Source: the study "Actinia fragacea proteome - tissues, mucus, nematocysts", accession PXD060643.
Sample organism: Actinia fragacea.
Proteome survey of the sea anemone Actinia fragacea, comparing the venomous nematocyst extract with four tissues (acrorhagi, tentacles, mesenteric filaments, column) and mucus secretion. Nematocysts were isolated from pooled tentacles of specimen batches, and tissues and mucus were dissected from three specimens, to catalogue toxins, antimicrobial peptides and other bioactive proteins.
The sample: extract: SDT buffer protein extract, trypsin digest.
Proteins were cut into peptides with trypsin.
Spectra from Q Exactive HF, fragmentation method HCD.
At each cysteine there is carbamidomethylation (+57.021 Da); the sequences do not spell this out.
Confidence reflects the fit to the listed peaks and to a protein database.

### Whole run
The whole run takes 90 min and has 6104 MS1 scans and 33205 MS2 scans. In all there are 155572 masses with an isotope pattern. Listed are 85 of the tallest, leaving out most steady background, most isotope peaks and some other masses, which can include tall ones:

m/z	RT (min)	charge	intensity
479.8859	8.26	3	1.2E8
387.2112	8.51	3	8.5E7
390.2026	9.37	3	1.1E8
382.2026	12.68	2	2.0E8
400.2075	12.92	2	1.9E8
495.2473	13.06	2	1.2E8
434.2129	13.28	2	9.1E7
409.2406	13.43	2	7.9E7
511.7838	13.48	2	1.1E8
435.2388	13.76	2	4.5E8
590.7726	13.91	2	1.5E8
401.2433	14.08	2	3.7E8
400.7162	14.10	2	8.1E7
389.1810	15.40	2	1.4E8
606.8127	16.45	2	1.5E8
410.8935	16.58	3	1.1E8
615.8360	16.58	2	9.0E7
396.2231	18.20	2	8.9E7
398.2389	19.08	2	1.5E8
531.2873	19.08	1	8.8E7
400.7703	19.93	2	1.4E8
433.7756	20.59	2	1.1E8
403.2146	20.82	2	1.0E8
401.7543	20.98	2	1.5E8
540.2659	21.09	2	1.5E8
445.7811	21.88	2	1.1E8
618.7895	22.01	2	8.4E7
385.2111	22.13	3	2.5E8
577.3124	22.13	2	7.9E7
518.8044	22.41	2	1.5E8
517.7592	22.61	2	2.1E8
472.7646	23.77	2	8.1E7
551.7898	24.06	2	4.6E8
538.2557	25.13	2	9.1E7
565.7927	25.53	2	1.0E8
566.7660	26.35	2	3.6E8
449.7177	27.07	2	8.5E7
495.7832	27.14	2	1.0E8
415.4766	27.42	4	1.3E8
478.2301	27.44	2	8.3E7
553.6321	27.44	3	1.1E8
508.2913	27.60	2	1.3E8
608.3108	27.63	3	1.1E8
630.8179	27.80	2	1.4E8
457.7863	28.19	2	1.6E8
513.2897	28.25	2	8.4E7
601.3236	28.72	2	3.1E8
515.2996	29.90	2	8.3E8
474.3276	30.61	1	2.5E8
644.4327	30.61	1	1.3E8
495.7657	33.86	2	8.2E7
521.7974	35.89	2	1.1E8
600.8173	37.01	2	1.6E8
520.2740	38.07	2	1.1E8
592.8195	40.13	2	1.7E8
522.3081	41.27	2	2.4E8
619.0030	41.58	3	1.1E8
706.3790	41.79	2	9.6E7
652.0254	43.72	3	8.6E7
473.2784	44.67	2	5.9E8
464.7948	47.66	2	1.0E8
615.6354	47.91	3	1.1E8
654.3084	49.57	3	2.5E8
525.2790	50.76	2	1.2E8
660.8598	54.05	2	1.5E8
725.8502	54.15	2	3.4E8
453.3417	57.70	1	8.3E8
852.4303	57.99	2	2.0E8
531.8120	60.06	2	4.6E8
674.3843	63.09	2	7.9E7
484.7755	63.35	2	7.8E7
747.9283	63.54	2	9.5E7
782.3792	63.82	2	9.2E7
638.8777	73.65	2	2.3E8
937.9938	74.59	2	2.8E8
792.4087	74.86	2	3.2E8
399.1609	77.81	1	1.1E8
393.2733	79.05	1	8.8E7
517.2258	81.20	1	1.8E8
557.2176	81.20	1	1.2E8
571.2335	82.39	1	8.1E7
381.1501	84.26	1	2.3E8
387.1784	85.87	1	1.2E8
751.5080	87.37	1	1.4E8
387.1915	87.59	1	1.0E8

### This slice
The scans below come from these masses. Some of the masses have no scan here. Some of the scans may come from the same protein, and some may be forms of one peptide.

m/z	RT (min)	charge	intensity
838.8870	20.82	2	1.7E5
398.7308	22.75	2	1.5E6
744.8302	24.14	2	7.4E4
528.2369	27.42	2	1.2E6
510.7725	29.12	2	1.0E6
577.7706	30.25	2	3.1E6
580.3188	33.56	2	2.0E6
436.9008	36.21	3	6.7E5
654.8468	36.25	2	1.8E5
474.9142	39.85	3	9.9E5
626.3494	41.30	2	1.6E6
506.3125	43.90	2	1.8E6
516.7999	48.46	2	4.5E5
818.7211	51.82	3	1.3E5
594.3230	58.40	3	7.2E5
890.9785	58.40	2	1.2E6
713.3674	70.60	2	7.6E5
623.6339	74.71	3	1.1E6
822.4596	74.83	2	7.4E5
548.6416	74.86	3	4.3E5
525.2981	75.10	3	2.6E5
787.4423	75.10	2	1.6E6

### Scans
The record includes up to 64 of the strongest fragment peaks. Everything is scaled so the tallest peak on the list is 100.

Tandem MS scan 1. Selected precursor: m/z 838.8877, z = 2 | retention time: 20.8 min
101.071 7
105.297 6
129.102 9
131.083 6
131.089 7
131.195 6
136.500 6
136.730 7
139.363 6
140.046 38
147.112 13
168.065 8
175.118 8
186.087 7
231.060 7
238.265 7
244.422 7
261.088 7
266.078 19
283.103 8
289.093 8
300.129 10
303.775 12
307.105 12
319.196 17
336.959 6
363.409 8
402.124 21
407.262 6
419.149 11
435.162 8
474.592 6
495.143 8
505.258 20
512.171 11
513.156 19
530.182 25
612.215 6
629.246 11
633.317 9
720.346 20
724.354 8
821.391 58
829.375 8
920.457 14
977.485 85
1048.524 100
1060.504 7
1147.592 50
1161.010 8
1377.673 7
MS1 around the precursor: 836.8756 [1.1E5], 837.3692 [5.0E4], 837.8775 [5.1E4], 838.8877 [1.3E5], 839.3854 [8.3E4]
What each peak is: y1 +K 147.112, y3 +TA 319.196, y5 +GE 505.258, y6 +Q 633.317, y7 +S 720.346, y8 +T 821.391, y9 +V 920.457, y10 +G 977.485, y11 +A 1048.524, y12 +V 1147.592, b2 +DD 231.060, b4 +NG 402.124, b5 +Q 530.182, b6 +V 629.246, y1-H2O 129.102, b5-H2O 512.171, b5-NH3 513.156, b6-NH3 612.215, GQ internal 186.087, NGQ internal 300.129, imm Q 101.071
Leading candidate: DDNGQVAGVTSQGETAK
Estimated confidence: 0.99
Protein: Rab GDP dissociation inhibitor (LOC116301660, A0A6P8IIN4, Actinia tenebrosa)

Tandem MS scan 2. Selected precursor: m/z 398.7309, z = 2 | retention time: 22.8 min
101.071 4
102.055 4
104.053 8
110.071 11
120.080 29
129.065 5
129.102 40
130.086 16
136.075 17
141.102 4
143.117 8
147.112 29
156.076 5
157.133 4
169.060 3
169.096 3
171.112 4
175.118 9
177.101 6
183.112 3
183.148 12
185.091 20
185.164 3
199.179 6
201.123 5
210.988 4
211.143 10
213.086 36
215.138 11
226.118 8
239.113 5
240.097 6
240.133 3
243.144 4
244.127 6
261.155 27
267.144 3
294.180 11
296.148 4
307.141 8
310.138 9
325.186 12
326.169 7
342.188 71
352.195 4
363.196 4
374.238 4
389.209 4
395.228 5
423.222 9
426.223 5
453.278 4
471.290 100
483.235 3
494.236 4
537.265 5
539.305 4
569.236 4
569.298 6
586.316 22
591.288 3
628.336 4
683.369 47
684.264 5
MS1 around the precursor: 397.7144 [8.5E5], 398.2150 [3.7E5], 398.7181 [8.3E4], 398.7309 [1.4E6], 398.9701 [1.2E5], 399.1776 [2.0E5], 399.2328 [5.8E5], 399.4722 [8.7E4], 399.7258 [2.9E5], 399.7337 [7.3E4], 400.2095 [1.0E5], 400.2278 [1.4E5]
What each peak is: y1 +K 147.112, y2 +N 261.155, y3 +I 374.238, y4 +P 471.290, y5 +D 586.316, y6 +P 683.369, y6++ 342.188, b2 +IP 211.143, b3 +D 326.169, b4 +P 423.222, y1-H2O 129.102, y1-NH3 130.086, y2-H2O 243.144, y2-NH3 244.127, y4-H2O 453.278, a2 183.148, a4 395.228, PD-CO internal 185.091, PD internal 213.086, PDP internal 310.138, PIN internal 325.186, PDPIN internal 537.265
Leading candidate: IPDPINK
Estimated confidence: 0.99
Protein: PH domain-containing protein DDB_G0267786-like (LOC116298227, A0A6P8IC33, Actinia tenebrosa)

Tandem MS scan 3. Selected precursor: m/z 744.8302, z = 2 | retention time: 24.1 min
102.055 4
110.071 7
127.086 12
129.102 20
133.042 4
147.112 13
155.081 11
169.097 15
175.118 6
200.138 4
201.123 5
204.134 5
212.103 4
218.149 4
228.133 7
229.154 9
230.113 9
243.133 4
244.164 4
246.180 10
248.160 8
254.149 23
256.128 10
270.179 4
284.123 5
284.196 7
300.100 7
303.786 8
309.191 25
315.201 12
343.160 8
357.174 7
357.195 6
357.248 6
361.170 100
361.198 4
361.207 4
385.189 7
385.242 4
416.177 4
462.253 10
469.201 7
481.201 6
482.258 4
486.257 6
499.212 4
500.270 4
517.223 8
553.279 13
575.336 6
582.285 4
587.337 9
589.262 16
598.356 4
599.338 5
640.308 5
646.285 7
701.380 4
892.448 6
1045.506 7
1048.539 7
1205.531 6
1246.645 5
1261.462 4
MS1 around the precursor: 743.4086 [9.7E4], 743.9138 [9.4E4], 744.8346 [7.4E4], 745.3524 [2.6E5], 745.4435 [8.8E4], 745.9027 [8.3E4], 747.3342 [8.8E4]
What each peak is: y1 +K 147.112, y2 +T 248.160, y5 +PLE 587.337, y6 +N 701.380, y9 +TNE 1045.506, y10 +C 1205.531, b2 +GP 155.081, b3 +E 284.123, y1-H2O 129.102, a2 127.086, a3 256.128, imm E 102.055, imm C(cam) 133.042
Leading candidate: GPECTNENPLETK
Estimated confidence: 0.80
Alternative assignments: other, 0.20
Protein: Sodium/potassium-transporting ATPase subunit alpha (LOC116297980, A0A6P8IAD9, Actinia tenebrosa), if the peptide is right

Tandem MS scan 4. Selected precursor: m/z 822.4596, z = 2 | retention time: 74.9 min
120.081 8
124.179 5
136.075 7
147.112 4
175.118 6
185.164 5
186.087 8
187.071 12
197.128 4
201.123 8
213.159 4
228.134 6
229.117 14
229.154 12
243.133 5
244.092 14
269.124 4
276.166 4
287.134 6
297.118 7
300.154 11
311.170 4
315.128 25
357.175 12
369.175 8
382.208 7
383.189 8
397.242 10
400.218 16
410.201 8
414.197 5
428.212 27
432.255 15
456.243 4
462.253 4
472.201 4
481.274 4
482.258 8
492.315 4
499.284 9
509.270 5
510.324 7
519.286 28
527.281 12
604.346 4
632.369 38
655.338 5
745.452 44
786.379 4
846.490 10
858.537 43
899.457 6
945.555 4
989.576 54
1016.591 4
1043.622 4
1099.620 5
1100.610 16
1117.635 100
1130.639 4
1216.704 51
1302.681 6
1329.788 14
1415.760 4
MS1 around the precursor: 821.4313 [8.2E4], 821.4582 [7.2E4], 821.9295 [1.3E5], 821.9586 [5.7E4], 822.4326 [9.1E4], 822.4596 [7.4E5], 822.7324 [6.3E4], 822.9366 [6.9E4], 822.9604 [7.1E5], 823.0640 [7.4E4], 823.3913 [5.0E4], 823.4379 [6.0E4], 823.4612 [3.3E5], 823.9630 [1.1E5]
What each peak is: y1 +R 175.118, y2 +T 276.166, y4 +GV 432.255, y5 +S 519.286, y6 +L 632.369, y7 +I 745.452, y8 +L 858.537, y9 +M 989.576, y10 +Q 1117.635, y11 +V 1216.704, y12 +L 1329.788, b3 +AGG 186.087, b4 +E 315.128, b5 +L 428.212, b6 +V 527.281, b7 +Q 655.338, b8 +M 786.379, b9 +L 899.457, y10-H2O 1099.620, y10-NH3 1100.610, b4-H2O 297.118, b5-H2O 410.201, b6-H2O 509.270, a4 287.134, a5 400.218, a6 499.284, LV-CO internal 185.164, GE internal 187.071, LS internal 201.123, LV internal 213.159, VQ internal 228.134, EL internal 243.133, GGE internal 244.092, GEL internal 300.154, GGEL internal 357.175
Leading candidate: AGGELVQMLILSGVTR
Estimated confidence: 0.99
Protein: Rab GDP dissociation inhibitor (LOC116301660, A0A6P8IIN4, Actinia tenebrosa)

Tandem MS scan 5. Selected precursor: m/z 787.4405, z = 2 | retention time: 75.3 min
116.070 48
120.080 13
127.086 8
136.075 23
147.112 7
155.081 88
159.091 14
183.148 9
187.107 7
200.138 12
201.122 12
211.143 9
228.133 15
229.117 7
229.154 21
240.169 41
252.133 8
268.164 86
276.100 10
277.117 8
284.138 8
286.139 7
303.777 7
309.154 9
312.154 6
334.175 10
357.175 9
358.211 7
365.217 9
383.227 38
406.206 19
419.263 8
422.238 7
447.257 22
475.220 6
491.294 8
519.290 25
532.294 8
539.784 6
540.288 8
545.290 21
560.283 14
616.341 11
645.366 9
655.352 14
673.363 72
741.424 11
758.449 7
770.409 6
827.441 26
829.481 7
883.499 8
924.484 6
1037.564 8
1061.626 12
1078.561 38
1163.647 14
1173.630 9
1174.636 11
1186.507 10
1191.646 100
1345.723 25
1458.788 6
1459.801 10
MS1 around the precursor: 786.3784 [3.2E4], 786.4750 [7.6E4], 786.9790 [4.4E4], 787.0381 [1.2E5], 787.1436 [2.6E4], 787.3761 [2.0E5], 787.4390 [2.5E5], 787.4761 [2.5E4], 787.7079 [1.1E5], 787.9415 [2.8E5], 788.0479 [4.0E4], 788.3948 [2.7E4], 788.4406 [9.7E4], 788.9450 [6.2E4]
What each peak is: y1 +P 116.070, y2 +L 229.154, y4 +PG 383.227, b2 +GP 155.081, b3 +P 252.133, b4 +G 309.154, b5 +P 406.206, b7 +PG 560.283, b8 +L 673.363, b9 +P 770.409, b10 +G 827.441, b11 +P 924.484, b13 +PG 1078.561, b14 +L 1191.646, b16 +PG 1345.723, b17 +L 1458.788, y2-H2O 211.143, y3-H2O 268.164, y4-H2O 365.217, b8-H2O 655.352, b14-H2O 1173.630, a2 127.086, a8 645.366, a14 1163.647, PGLPG internal 422.238, PGPPGL internal 519.290, b14-H2O isotope 1174.636, b17 isotope 1459.801
Leading candidate: GPPGPPGLPGPPGLPGLP
Estimated confidence: 0.98
Protein: Collagen alpha-1(IX) chain-like (LOC116296641, A0A6P8I6A9, Actinia tenebrosa)

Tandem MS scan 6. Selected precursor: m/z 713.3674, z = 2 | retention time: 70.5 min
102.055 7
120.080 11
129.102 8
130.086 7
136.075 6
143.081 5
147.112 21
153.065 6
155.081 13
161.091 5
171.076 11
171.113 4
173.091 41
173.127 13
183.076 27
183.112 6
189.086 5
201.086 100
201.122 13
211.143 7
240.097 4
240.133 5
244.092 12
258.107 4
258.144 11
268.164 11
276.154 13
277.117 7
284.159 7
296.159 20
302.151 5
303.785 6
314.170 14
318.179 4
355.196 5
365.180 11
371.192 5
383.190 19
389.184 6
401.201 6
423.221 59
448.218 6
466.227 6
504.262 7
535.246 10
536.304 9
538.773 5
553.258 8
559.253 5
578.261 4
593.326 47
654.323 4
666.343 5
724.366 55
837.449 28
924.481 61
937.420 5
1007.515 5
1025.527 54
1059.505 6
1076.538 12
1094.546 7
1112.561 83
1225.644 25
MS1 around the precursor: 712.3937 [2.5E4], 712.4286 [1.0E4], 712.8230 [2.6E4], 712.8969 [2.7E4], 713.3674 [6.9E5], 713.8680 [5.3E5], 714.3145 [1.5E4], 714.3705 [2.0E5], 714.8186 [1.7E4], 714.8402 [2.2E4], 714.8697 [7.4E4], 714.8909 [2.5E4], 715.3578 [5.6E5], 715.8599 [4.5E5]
What each peak is: y1 +K 147.112, y2 +E 276.154, y3 +F 423.221, y4 +I 536.304, y5 +G 593.326, y10 1112.561, y11 +L 1225.644, b2 +EA 201.086, b3 +L 314.170, y1-H2O 129.102, y1-NH3 130.086, y2-H2O 258.144, y10-H2O 1094.546, b2-H2O 183.076, b3-H2O 296.159, a1 102.055, a2 173.091, TS-CO internal 161.091, TS-H2O internal 171.076, GI internal 171.113, SL-CO internal 173.127, SL-H2O internal 183.112, TS internal 189.086, SL internal 201.122, FE internal 277.117, GIF internal 318.179, imm F 120.080
Leading candidate: EALATSLM[Oxidation]GIFEK
Estimated confidence: 0.99
Protein: Rab GDP dissociation inhibitor (LOC116301660, A0A6P8IIN4, Actinia tenebrosa)

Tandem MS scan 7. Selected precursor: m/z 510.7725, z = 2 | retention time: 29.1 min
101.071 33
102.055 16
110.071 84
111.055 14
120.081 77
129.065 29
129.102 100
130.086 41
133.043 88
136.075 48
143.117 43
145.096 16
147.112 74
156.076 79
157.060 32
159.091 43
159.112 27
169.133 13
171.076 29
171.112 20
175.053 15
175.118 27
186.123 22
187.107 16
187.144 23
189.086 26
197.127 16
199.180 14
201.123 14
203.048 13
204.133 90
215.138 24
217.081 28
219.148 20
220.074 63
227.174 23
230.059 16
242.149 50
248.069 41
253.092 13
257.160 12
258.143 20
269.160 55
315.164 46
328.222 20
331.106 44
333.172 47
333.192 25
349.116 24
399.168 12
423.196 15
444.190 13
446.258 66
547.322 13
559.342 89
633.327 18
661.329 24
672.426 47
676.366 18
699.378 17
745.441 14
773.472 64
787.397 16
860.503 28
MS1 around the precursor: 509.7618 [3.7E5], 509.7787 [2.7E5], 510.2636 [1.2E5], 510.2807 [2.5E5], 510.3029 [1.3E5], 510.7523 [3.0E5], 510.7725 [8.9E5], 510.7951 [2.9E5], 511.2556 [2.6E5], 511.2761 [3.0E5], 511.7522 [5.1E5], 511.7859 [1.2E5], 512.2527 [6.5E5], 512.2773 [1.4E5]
What each peak is: y1 +K 147.112, y2 +G 204.133, y3 +E 333.172, y4 +L 446.258, y5 +L 559.342, y6 +I 672.426, y7 +T 773.472, y8 +S 860.503, b2 +CS 248.069, b3 +T 349.116, y1-H2O 129.102, y1-NH3 130.086, y2-H2O 186.123, y2-NH3 187.107, y3-H2O 315.164, b2-H2O 230.059, b3-H2O 331.106, b4-H2O 444.190, a1 133.043, a2 220.074, ST-H2O internal 171.076, TI-CO internal 187.144, ST internal 189.086, TI-H2O internal 197.127, IL-CO internal 199.180, TI internal 215.138, IL internal 227.174, TIL internal 328.222, imm E 102.055
Leading candidate: CSTILLEGK
Estimated confidence: 0.99
Protein: Sodium/potassium-transporting ATPase subunit alpha (LOC116291703, A0A6P8HIS4, Actinia tenebrosa)

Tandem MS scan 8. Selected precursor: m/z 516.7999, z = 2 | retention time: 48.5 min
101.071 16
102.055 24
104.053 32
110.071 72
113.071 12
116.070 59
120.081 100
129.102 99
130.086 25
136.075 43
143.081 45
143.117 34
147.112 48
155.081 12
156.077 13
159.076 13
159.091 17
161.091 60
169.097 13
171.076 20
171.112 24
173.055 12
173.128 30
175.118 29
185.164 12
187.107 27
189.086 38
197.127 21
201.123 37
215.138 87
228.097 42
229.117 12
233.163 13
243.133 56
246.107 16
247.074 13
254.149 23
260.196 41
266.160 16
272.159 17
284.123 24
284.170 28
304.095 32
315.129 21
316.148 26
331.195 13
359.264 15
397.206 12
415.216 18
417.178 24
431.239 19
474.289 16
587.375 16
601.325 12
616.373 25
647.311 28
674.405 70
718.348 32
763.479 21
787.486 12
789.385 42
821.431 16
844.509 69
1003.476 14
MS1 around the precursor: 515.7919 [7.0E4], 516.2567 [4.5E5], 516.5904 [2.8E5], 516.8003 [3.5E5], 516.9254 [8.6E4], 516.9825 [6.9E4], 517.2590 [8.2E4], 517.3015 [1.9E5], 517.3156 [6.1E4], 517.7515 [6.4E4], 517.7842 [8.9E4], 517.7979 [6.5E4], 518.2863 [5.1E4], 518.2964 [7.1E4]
What each peak is: y1 +K 147.112, y2 +L 260.196, y3 +V 359.264, y4 +D 474.289, y5 +L 587.375, y6 +S 674.405, y7 +I 787.486, y8 +G 844.509, b2 +ST 189.086, b3 +G 246.107, y1-H2O 129.102, y1-NH3 130.086, b2-H2O 171.076, b3-H2O 228.097, a2 161.091, TGI-H2O internal 254.149, TGI internal 272.159, SLD internal 316.148, SLDV internal 415.216
Leading candidate: STGISLDVLK
Estimated confidence: 0.99
Protein: Uncharacterized protein LOC116286862 (LOC116286862, A0A6P8H973, Actinia tenebrosa)
Probable second peptide in the scan: IEIGMDVAASEFHK [z=3] - b2 243.133, y2 284.170, y3 431.239, y5 647.311, y6 718.348, y7 789.385, y9 1003.476

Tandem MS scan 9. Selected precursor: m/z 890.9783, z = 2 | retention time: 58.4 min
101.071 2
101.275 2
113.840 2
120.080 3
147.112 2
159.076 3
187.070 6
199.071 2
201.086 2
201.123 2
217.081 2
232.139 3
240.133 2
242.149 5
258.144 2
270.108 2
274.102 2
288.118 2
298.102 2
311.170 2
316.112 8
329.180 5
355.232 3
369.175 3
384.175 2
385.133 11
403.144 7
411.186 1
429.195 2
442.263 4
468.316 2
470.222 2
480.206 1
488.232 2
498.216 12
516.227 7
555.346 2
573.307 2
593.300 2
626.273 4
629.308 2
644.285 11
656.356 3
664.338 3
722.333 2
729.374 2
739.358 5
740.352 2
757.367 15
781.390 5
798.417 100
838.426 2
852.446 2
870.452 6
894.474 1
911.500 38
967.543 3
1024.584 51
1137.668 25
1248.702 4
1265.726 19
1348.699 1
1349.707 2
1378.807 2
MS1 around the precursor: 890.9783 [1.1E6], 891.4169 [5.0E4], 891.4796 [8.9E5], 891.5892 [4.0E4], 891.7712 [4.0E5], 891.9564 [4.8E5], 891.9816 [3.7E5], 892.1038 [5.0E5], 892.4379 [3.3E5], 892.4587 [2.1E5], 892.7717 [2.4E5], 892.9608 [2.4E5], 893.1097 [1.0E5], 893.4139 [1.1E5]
What each peak is: y2 +GR 232.139, y5 +NQV 573.307, y7 +PQ 798.417, y8 +I 911.500, y9 +I 1024.584, y10 +I 1137.668, y11 +Q 1265.726, y12 +L 1378.807, b2 +DA 187.070, b3 +E 316.112, b4 +S 403.144, b5 +L 516.227, b6 +Q 644.285, b7 +I 757.367, b8 +I 870.452, y7-NH3 781.390, y8-NH3 894.474, y11-NH3 1248.702, b3-H2O 298.102, b4-H2O 385.133, b5-H2O 498.216, b6-H2O 626.273, b7-H2O 739.358, b8-H2O 852.446, a2 159.076, a3 288.118, a5 488.232, a7 729.374, ES-H2O internal 199.071, AE internal 201.086, SL internal 201.123, ES internal 217.081, LQ internal 242.149, SLQ-H2O internal 311.170, SLQ internal 329.180, LQI internal 355.232, SLQI internal 442.263, LQII internal 468.316, imm Q 101.071
Leading candidate: DAESLQIIIPQNQVGR
Estimated confidence: 0.99
Protein: Rab GDP dissociation inhibitor (LOC116301660, A0A6P8IIN4, Actinia tenebrosa)

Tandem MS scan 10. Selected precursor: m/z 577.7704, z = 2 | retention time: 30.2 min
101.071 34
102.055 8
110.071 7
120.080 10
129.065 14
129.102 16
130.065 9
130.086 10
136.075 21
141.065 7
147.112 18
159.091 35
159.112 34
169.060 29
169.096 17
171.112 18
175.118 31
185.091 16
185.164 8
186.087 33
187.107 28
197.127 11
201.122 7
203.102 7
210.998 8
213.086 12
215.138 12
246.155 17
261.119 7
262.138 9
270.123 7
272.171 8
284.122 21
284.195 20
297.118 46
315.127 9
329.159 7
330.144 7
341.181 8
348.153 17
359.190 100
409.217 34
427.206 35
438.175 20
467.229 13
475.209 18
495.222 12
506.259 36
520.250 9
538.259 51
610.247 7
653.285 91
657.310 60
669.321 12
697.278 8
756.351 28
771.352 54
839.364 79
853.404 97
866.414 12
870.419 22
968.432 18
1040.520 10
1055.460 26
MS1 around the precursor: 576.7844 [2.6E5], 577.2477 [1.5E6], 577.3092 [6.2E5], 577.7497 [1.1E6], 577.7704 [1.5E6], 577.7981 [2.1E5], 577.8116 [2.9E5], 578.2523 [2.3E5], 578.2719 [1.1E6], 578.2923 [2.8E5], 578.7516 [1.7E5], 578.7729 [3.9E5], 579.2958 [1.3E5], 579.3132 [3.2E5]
What each peak is: y1 +K 147.112, y2 +D 262.138, y3 +P 359.190, y4 +F 506.259, y5 +Y 669.321, y6 +S 756.351, y7 +P 853.404, y7++ 427.206, y8 +D 968.432, y9 +S 1055.460, b2 +VS 187.107, y1-H2O 129.102, y1-NH3 130.086, y3-H2O 341.181, b2-H2O 169.096, b3-H2O 284.122, a2 159.112, PSY-H2O internal 330.144, PSY internal 348.153, PSYF internal 495.222, imm F 120.080, imm Y 136.075
Leading candidate: VSDPSYFPDK
Estimated confidence: 0.99
Protein: Rab GDP dissociation inhibitor (LOC116301660, A0A6P8IIN4, Actinia tenebrosa)

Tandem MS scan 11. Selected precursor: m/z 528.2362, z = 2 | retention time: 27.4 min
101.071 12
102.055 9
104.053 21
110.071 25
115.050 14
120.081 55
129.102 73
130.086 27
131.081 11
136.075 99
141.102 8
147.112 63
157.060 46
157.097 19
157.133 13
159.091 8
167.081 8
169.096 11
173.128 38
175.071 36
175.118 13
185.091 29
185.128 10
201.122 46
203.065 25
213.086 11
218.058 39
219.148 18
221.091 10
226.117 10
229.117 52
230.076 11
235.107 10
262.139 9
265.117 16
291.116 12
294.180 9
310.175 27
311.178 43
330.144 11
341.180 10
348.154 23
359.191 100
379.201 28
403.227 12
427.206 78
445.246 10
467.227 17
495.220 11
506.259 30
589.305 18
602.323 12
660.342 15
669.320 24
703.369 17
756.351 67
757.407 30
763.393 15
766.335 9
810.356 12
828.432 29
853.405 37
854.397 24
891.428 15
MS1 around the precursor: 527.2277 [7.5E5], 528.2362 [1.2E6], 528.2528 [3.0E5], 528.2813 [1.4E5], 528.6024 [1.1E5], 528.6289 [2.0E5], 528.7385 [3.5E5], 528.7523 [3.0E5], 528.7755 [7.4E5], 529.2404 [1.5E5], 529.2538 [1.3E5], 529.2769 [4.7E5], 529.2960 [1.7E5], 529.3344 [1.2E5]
Relative to scan 10, this peptide measures about 99.07 Da lighter. Shared peaks include scan 10's y1, y2, y3, y4, y5, y6, y7 and y7++.
What each peak is: y1 +K 147.112, y2 +D 262.139, y3 +P 359.191, y4 +F 506.259, y5 +Y 669.320, y6 +S 756.351, y7 +P 853.405, y7++ 427.206, b2 +SD 203.065, y1-H2O 129.102, y1-NH3 130.086, y3-H2O 341.180, a2 175.071, PSY-H2O internal 330.144, PSY internal 348.154, PSYF internal 495.220, imm F 120.081, imm Y 136.075
Leading candidate: SDPSYFPDK
Estimated confidence: 0.99
Protein: Rab GDP dissociation inhibitor (LOC116301660, A0A6P8IIN4, Actinia tenebrosa)

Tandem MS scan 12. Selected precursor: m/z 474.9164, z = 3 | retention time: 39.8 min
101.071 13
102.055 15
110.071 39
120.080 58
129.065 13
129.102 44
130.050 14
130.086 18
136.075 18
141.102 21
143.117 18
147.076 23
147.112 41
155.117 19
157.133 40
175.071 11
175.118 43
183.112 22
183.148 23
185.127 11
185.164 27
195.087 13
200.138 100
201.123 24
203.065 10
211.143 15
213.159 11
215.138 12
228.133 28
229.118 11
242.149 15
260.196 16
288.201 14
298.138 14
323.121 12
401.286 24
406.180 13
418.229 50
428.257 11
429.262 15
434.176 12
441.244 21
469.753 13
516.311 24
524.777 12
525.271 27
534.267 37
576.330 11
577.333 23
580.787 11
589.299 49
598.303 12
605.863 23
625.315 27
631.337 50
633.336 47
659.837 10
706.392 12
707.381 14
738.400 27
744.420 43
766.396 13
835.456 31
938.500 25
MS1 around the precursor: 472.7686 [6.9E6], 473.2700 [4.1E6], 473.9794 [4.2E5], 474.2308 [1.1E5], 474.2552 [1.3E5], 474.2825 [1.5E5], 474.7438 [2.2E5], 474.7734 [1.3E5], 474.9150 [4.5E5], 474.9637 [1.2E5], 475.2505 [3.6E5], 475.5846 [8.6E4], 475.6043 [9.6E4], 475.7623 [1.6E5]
What each peak is: y1 +R 175.118, y2 +L 288.201, y3 +I 401.286, y4 +D 516.311, y5 +D 631.337, y6 +L 744.420, y7++ +H 441.244, y8 +G 938.500, y8++ 469.753, y10++ +EQ 598.303, b2 +NI 228.133, y9-H2O++ 524.777, y9-NH3++ 525.271, y10-H2O++ 589.299, a2 200.138, imm Q 101.071, imm E 102.055, imm H 110.071
Leading candidate: NIEQGHLDDILR
Estimated confidence: 0.99
Protein: Sodium/potassium-transporting ATPase subunit alpha (LOC116291703, A0A6P8HIS4, Actinia tenebrosa)

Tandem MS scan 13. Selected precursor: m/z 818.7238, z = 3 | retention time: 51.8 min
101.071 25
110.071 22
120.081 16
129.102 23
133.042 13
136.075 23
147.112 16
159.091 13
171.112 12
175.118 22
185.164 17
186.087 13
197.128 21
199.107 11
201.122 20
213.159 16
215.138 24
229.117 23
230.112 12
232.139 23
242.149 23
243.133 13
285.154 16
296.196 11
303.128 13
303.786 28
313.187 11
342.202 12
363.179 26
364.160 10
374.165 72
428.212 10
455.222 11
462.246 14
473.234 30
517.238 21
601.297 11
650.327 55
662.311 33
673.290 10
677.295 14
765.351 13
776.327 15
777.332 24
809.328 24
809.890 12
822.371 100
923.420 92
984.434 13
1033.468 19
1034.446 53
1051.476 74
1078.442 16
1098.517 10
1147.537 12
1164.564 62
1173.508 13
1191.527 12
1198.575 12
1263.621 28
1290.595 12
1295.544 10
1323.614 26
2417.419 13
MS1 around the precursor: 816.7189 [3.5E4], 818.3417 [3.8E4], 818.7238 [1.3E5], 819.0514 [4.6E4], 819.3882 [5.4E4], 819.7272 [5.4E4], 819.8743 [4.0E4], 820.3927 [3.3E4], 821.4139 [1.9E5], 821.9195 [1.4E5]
What each peak is: y1 +R 175.118, y2 +G 232.139, y3 +M 363.179, y4 +V 462.246, y6 +ST 650.327, y7 +D 765.351, y8 +G 822.371, y9 +T 923.420, y10 +Q 1051.476, y11 +I 1164.564, y12 +V 1263.621, b3 +STN 303.128, b4 +A 374.165, b5 +V 473.234, b11 1078.442, b12 +L 1191.527, b13 +V 1290.595, y10-H2O 1033.468, y10-NH3 1034.446, y10-H2O++ 517.238, y11-NH3 1147.537, b5-H2O 455.222, b12-H2O 1173.508, AV internal 171.112, LV-CO internal 185.164, NA internal 186.087, TV internal 201.122, LV internal 213.159, VE internal 229.117, QT internal 230.112, IQ internal 242.149, NAV internal 285.154, imm Q 101.071, imm C(cam) 133.042
Leading candidate: STNAVEGTCTGLVIQTGDSTVMGR
Estimated confidence: 0.99
Protein: Sodium/potassium-transporting ATPase subunit alpha (LOC116291703, A0A6P8HIS4, Actinia tenebrosa)

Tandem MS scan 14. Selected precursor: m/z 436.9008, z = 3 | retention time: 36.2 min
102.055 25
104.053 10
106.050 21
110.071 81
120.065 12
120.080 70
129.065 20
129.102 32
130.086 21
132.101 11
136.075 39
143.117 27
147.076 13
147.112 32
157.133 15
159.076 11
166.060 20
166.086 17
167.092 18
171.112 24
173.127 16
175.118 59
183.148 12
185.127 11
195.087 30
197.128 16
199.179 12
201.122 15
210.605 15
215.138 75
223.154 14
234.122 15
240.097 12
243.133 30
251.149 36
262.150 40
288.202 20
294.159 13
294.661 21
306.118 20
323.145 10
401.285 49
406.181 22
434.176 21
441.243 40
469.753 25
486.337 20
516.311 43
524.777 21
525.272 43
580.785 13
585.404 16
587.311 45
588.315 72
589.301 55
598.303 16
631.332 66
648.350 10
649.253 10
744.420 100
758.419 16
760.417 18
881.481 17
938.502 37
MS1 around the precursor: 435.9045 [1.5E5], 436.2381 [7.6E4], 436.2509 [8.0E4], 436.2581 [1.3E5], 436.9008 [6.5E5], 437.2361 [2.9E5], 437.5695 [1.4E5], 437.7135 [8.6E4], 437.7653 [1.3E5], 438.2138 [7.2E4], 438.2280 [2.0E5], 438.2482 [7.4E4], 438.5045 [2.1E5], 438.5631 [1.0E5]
Relative to scan 12, this peptide measures about 114.05 Da lighter. Shared peaks include that scan's y3, y4, y5, y6, y7++, y8, y8++ and y10++.
What each peak is: y1 +R 175.118, y2 +L 288.202, y3 +I 401.285, y4 +D 516.311, y5 +D 631.332, y6 +L 744.420, y7 +H 881.481, y7++ 441.243, y8 +G 938.502, y8++ 469.753, y10++ +EQ 598.303, b2 +IE 243.133, y9-H2O++ 524.777, y9-NH3++ 525.272, y10-H2O++ 589.301, a2 215.138, GH-CO internal 167.092, GH internal 195.087, HL-CO internal 223.154, HL internal 251.149, QGH internal 323.145, imm E 102.055, imm H 110.071
Leading candidate: IEQGHLDDILR
Estimated confidence: 0.99
Protein: Sodium/potassium-transporting ATPase subunit alpha (LOC116291703, A0A6P8HIS4, Actinia tenebrosa)

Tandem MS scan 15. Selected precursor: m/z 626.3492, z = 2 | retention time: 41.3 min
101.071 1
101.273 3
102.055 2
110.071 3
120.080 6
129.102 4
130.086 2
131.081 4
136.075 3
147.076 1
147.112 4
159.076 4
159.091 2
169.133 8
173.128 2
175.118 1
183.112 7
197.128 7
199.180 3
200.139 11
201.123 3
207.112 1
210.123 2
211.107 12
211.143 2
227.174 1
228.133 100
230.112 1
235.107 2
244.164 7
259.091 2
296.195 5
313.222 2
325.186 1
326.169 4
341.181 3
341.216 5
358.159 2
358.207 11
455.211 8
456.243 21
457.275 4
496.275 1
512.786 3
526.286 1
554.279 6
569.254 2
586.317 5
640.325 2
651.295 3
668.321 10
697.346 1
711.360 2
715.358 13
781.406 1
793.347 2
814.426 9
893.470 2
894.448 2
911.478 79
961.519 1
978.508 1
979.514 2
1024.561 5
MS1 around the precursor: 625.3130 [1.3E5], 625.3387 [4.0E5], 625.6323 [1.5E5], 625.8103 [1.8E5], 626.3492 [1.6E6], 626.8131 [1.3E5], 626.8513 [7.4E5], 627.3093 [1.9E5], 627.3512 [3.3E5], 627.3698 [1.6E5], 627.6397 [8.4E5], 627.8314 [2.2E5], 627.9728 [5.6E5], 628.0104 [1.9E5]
What each peak is: y1 +K 147.112, y2 +P 244.164, y3 +N 358.207, y4 +V 457.275, y5 +E 586.317, y6 +E 715.358, y7 +V 814.426, y8 +P 911.478, y8++ 456.243, y9 +I 1024.561, y9++ 512.786, b2 +LN 228.133, b3 +I 341.216, y1-H2O 129.102, y1-NH3 130.086, y3-NH3 341.181, y6-H2O 697.346, y8-H2O 893.470, y8-NH3 894.448, b2-H2O 210.123, b2-NH3 211.107, a2 200.139, a3 313.222, PV-CO internal 169.133, PV internal 197.128, IP internal 211.143, EE internal 259.091, NIP internal 325.186, PVE internal 326.169, VEE internal 358.159, PVEE internal 455.211, PVEEV internal 554.279, PVEEVN internal 668.321, imm E 102.055
Leading candidate: LNIPVEEVNPK
Estimated confidence: 0.99
Protein: Sodium/potassium-transporting ATPase subunit alpha (LOC116291703, A0A6P8HIS4, Actinia tenebrosa)

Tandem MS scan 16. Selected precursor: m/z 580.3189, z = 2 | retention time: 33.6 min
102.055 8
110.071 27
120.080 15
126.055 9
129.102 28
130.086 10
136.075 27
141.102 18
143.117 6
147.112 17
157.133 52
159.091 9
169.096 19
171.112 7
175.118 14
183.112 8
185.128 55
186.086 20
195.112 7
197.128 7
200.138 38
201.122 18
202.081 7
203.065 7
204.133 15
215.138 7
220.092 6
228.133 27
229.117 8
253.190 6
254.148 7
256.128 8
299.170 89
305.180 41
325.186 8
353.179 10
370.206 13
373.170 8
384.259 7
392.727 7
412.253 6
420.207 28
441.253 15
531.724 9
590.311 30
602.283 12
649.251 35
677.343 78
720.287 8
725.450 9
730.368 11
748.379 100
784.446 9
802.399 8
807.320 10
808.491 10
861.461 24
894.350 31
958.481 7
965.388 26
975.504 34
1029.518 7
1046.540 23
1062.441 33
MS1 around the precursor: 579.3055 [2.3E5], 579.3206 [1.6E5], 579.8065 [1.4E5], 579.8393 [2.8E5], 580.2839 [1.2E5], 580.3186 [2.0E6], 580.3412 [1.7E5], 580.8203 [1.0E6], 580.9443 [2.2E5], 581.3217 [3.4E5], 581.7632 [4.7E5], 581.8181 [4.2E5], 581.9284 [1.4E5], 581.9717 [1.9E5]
What each peak is: y1 +K 147.112, y2 +G 204.133, y3 +T 305.180, y4 +D 420.207, y6 +GL 590.311, y7 +S 677.343, y8 +A 748.379, y9 +L 861.461, y10 +N 975.504, y11 +A 1046.540, b2 +IA 185.128, b3 +N 299.170, b4 +L 412.253, y1-H2O 129.102, y1-NH3 130.086, y8-H2O 730.368, y10-NH3 958.481, y11-NH3 1029.518, a2 157.133, a4 384.259, GL-CO internal 143.117, GL internal 171.112, AN internal 186.086, NL-CO internal 200.138, LD-CO internal 201.122, NL internal 228.133, LD internal 229.117, ANLA internal 370.206, SGLD internal 373.170
Leading candidate: IANLASGLDTGK
Estimated confidence: 0.99
Protein: Sodium/potassium-transporting ATPase subunit alpha (LOC116291703, A0A6P8HIS4, Actinia tenebrosa)

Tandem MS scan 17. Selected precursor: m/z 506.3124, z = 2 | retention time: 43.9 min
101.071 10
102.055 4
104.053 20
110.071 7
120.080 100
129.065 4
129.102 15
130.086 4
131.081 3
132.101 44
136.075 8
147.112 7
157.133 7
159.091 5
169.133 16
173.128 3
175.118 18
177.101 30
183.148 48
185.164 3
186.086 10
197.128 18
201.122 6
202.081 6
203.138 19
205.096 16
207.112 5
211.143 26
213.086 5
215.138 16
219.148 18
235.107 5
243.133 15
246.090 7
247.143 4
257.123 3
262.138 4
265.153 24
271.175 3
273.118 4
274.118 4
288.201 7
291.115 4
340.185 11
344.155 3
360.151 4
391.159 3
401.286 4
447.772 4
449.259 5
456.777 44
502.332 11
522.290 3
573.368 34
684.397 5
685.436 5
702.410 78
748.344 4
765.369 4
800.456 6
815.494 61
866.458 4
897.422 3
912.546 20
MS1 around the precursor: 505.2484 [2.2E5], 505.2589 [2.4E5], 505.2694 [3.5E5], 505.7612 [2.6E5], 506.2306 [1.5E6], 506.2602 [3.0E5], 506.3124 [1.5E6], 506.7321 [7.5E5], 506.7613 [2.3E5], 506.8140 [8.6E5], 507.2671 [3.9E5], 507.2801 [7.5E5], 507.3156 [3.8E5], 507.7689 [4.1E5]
What each peak is: y1 +R 175.118, y2 +L 288.201, y3 +I 401.286, y4 +T 502.332, y5 +A 573.368, y6 +E 702.410, y7 +L 815.494, y8 +P 912.546, y8++ 456.777, b2 +VP 197.128, y2-NH3 271.175, y6-H2O 684.397, y8-H2O++ 447.772, a2 169.133, PLE internal 340.185, imm E 102.055
Leading candidate: VPLEATILR
Estimated confidence: 0.99
Protein: Sodium/potassium-transporting ATPase subunit alpha (LOC116291703, A0A6P8HIS4, Actinia tenebrosa)

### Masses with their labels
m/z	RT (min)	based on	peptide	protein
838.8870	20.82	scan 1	DDNGQVAGVTSQGETAK	Rab GDP dissociation inhibitor (A0A6P8IIN4)
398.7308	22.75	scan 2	IPDPINK	PH domain-containing protein DDB_G0267786-like (A0A6P8IC33)
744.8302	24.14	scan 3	GPECTNENPLETK (uncertain)	Sodium/potassium-transporting ATPase subunit alpha (A0A6P8IAD9), if the peptide is right
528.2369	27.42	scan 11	SDPSYFPDK	Rab GDP dissociation inhibitor (A0A6P8IIN4)
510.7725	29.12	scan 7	CSTILLEGK	Sodium/potassium-transporting ATPase subunit alpha (A0A6P8HIS4)
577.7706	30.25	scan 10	VSDPSYFPDK	Rab GDP dissociation inhibitor (A0A6P8IIN4)
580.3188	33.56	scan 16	IANLASGLDTGK	Sodium/potassium-transporting ATPase subunit alpha (A0A6P8HIS4)
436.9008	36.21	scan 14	IEQGHLDDILR	Sodium/potassium-transporting ATPase subunit alpha (A0A6P8HIS4)
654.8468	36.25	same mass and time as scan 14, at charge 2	IEQGHLDDILR	Sodium/potassium-transporting ATPase subunit alpha (A0A6P8HIS4)
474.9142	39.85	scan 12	NIEQGHLDDILR	Sodium/potassium-transporting ATPase subunit alpha (A0A6P8HIS4)
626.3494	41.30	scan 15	LNIPVEEVNPK	Sodium/potassium-transporting ATPase subunit alpha (A0A6P8HIS4)
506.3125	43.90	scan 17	VPLEATILR	Sodium/potassium-transporting ATPase subunit alpha (A0A6P8HIS4)
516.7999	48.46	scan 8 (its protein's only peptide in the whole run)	STGISLDVLK	Uncharacterized protein LOC116286862 (A0A6P8H973) (rests on one peptide)
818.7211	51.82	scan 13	STNAVEGTCTGLVIQTGDSTVMGR	Sodium/potassium-transporting ATPase subunit alpha (A0A6P8HIS4)
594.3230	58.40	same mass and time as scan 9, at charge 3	DAESLQIIIPQNQVGR	Rab GDP dissociation inhibitor (A0A6P8IIN4)
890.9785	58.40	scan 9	DAESLQIIIPQNQVGR	Rab GDP dissociation inhibitor (A0A6P8IIN4)
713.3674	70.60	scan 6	EALATSLM[Oxidation]GIFEK	Rab GDP dissociation inhibitor (A0A6P8IIN4)
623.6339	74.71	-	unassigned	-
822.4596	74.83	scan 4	AGGELVQMLILSGVTR	Rab GDP dissociation inhibitor (A0A6P8IIN4)
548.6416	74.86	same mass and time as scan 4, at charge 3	AGGELVQMLILSGVTR	Rab GDP dissociation inhibitor (A0A6P8IIN4)
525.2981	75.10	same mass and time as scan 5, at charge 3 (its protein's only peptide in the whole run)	GPPGPPGLPGPPGLPGLP	Collagen alpha-1(IX) chain-like (A0A6P8I6A9) (rests on one peptide)
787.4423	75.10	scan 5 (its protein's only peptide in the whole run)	GPPGPPGLPGPPGLPGLP	Collagen alpha-1(IX) chain-like (A0A6P8I6A9) (rests on one peptide)

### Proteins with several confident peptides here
- Scans 1, 4, 6, 9, 10 and 11: 6 peptides of Rab GDP dissociation inhibitor (LOC116301660, A0A6P8IIN4, Actinia tenebrosa). These scans cover residues 82-97, 124-136, 260-276, 281-290 and 313-328 of its 442 residues.
- Scans 7, 12, 13, 14, 15, 16 and 17: 7 peptides of Sodium/potassium-transporting ATPase subunit alpha (LOC116291703, A0A6P8HIS4, Actinia tenebrosa). These scans cover residues 8-16, 89-124, 361-369, 492-502 and 516-527 of its 867 residues.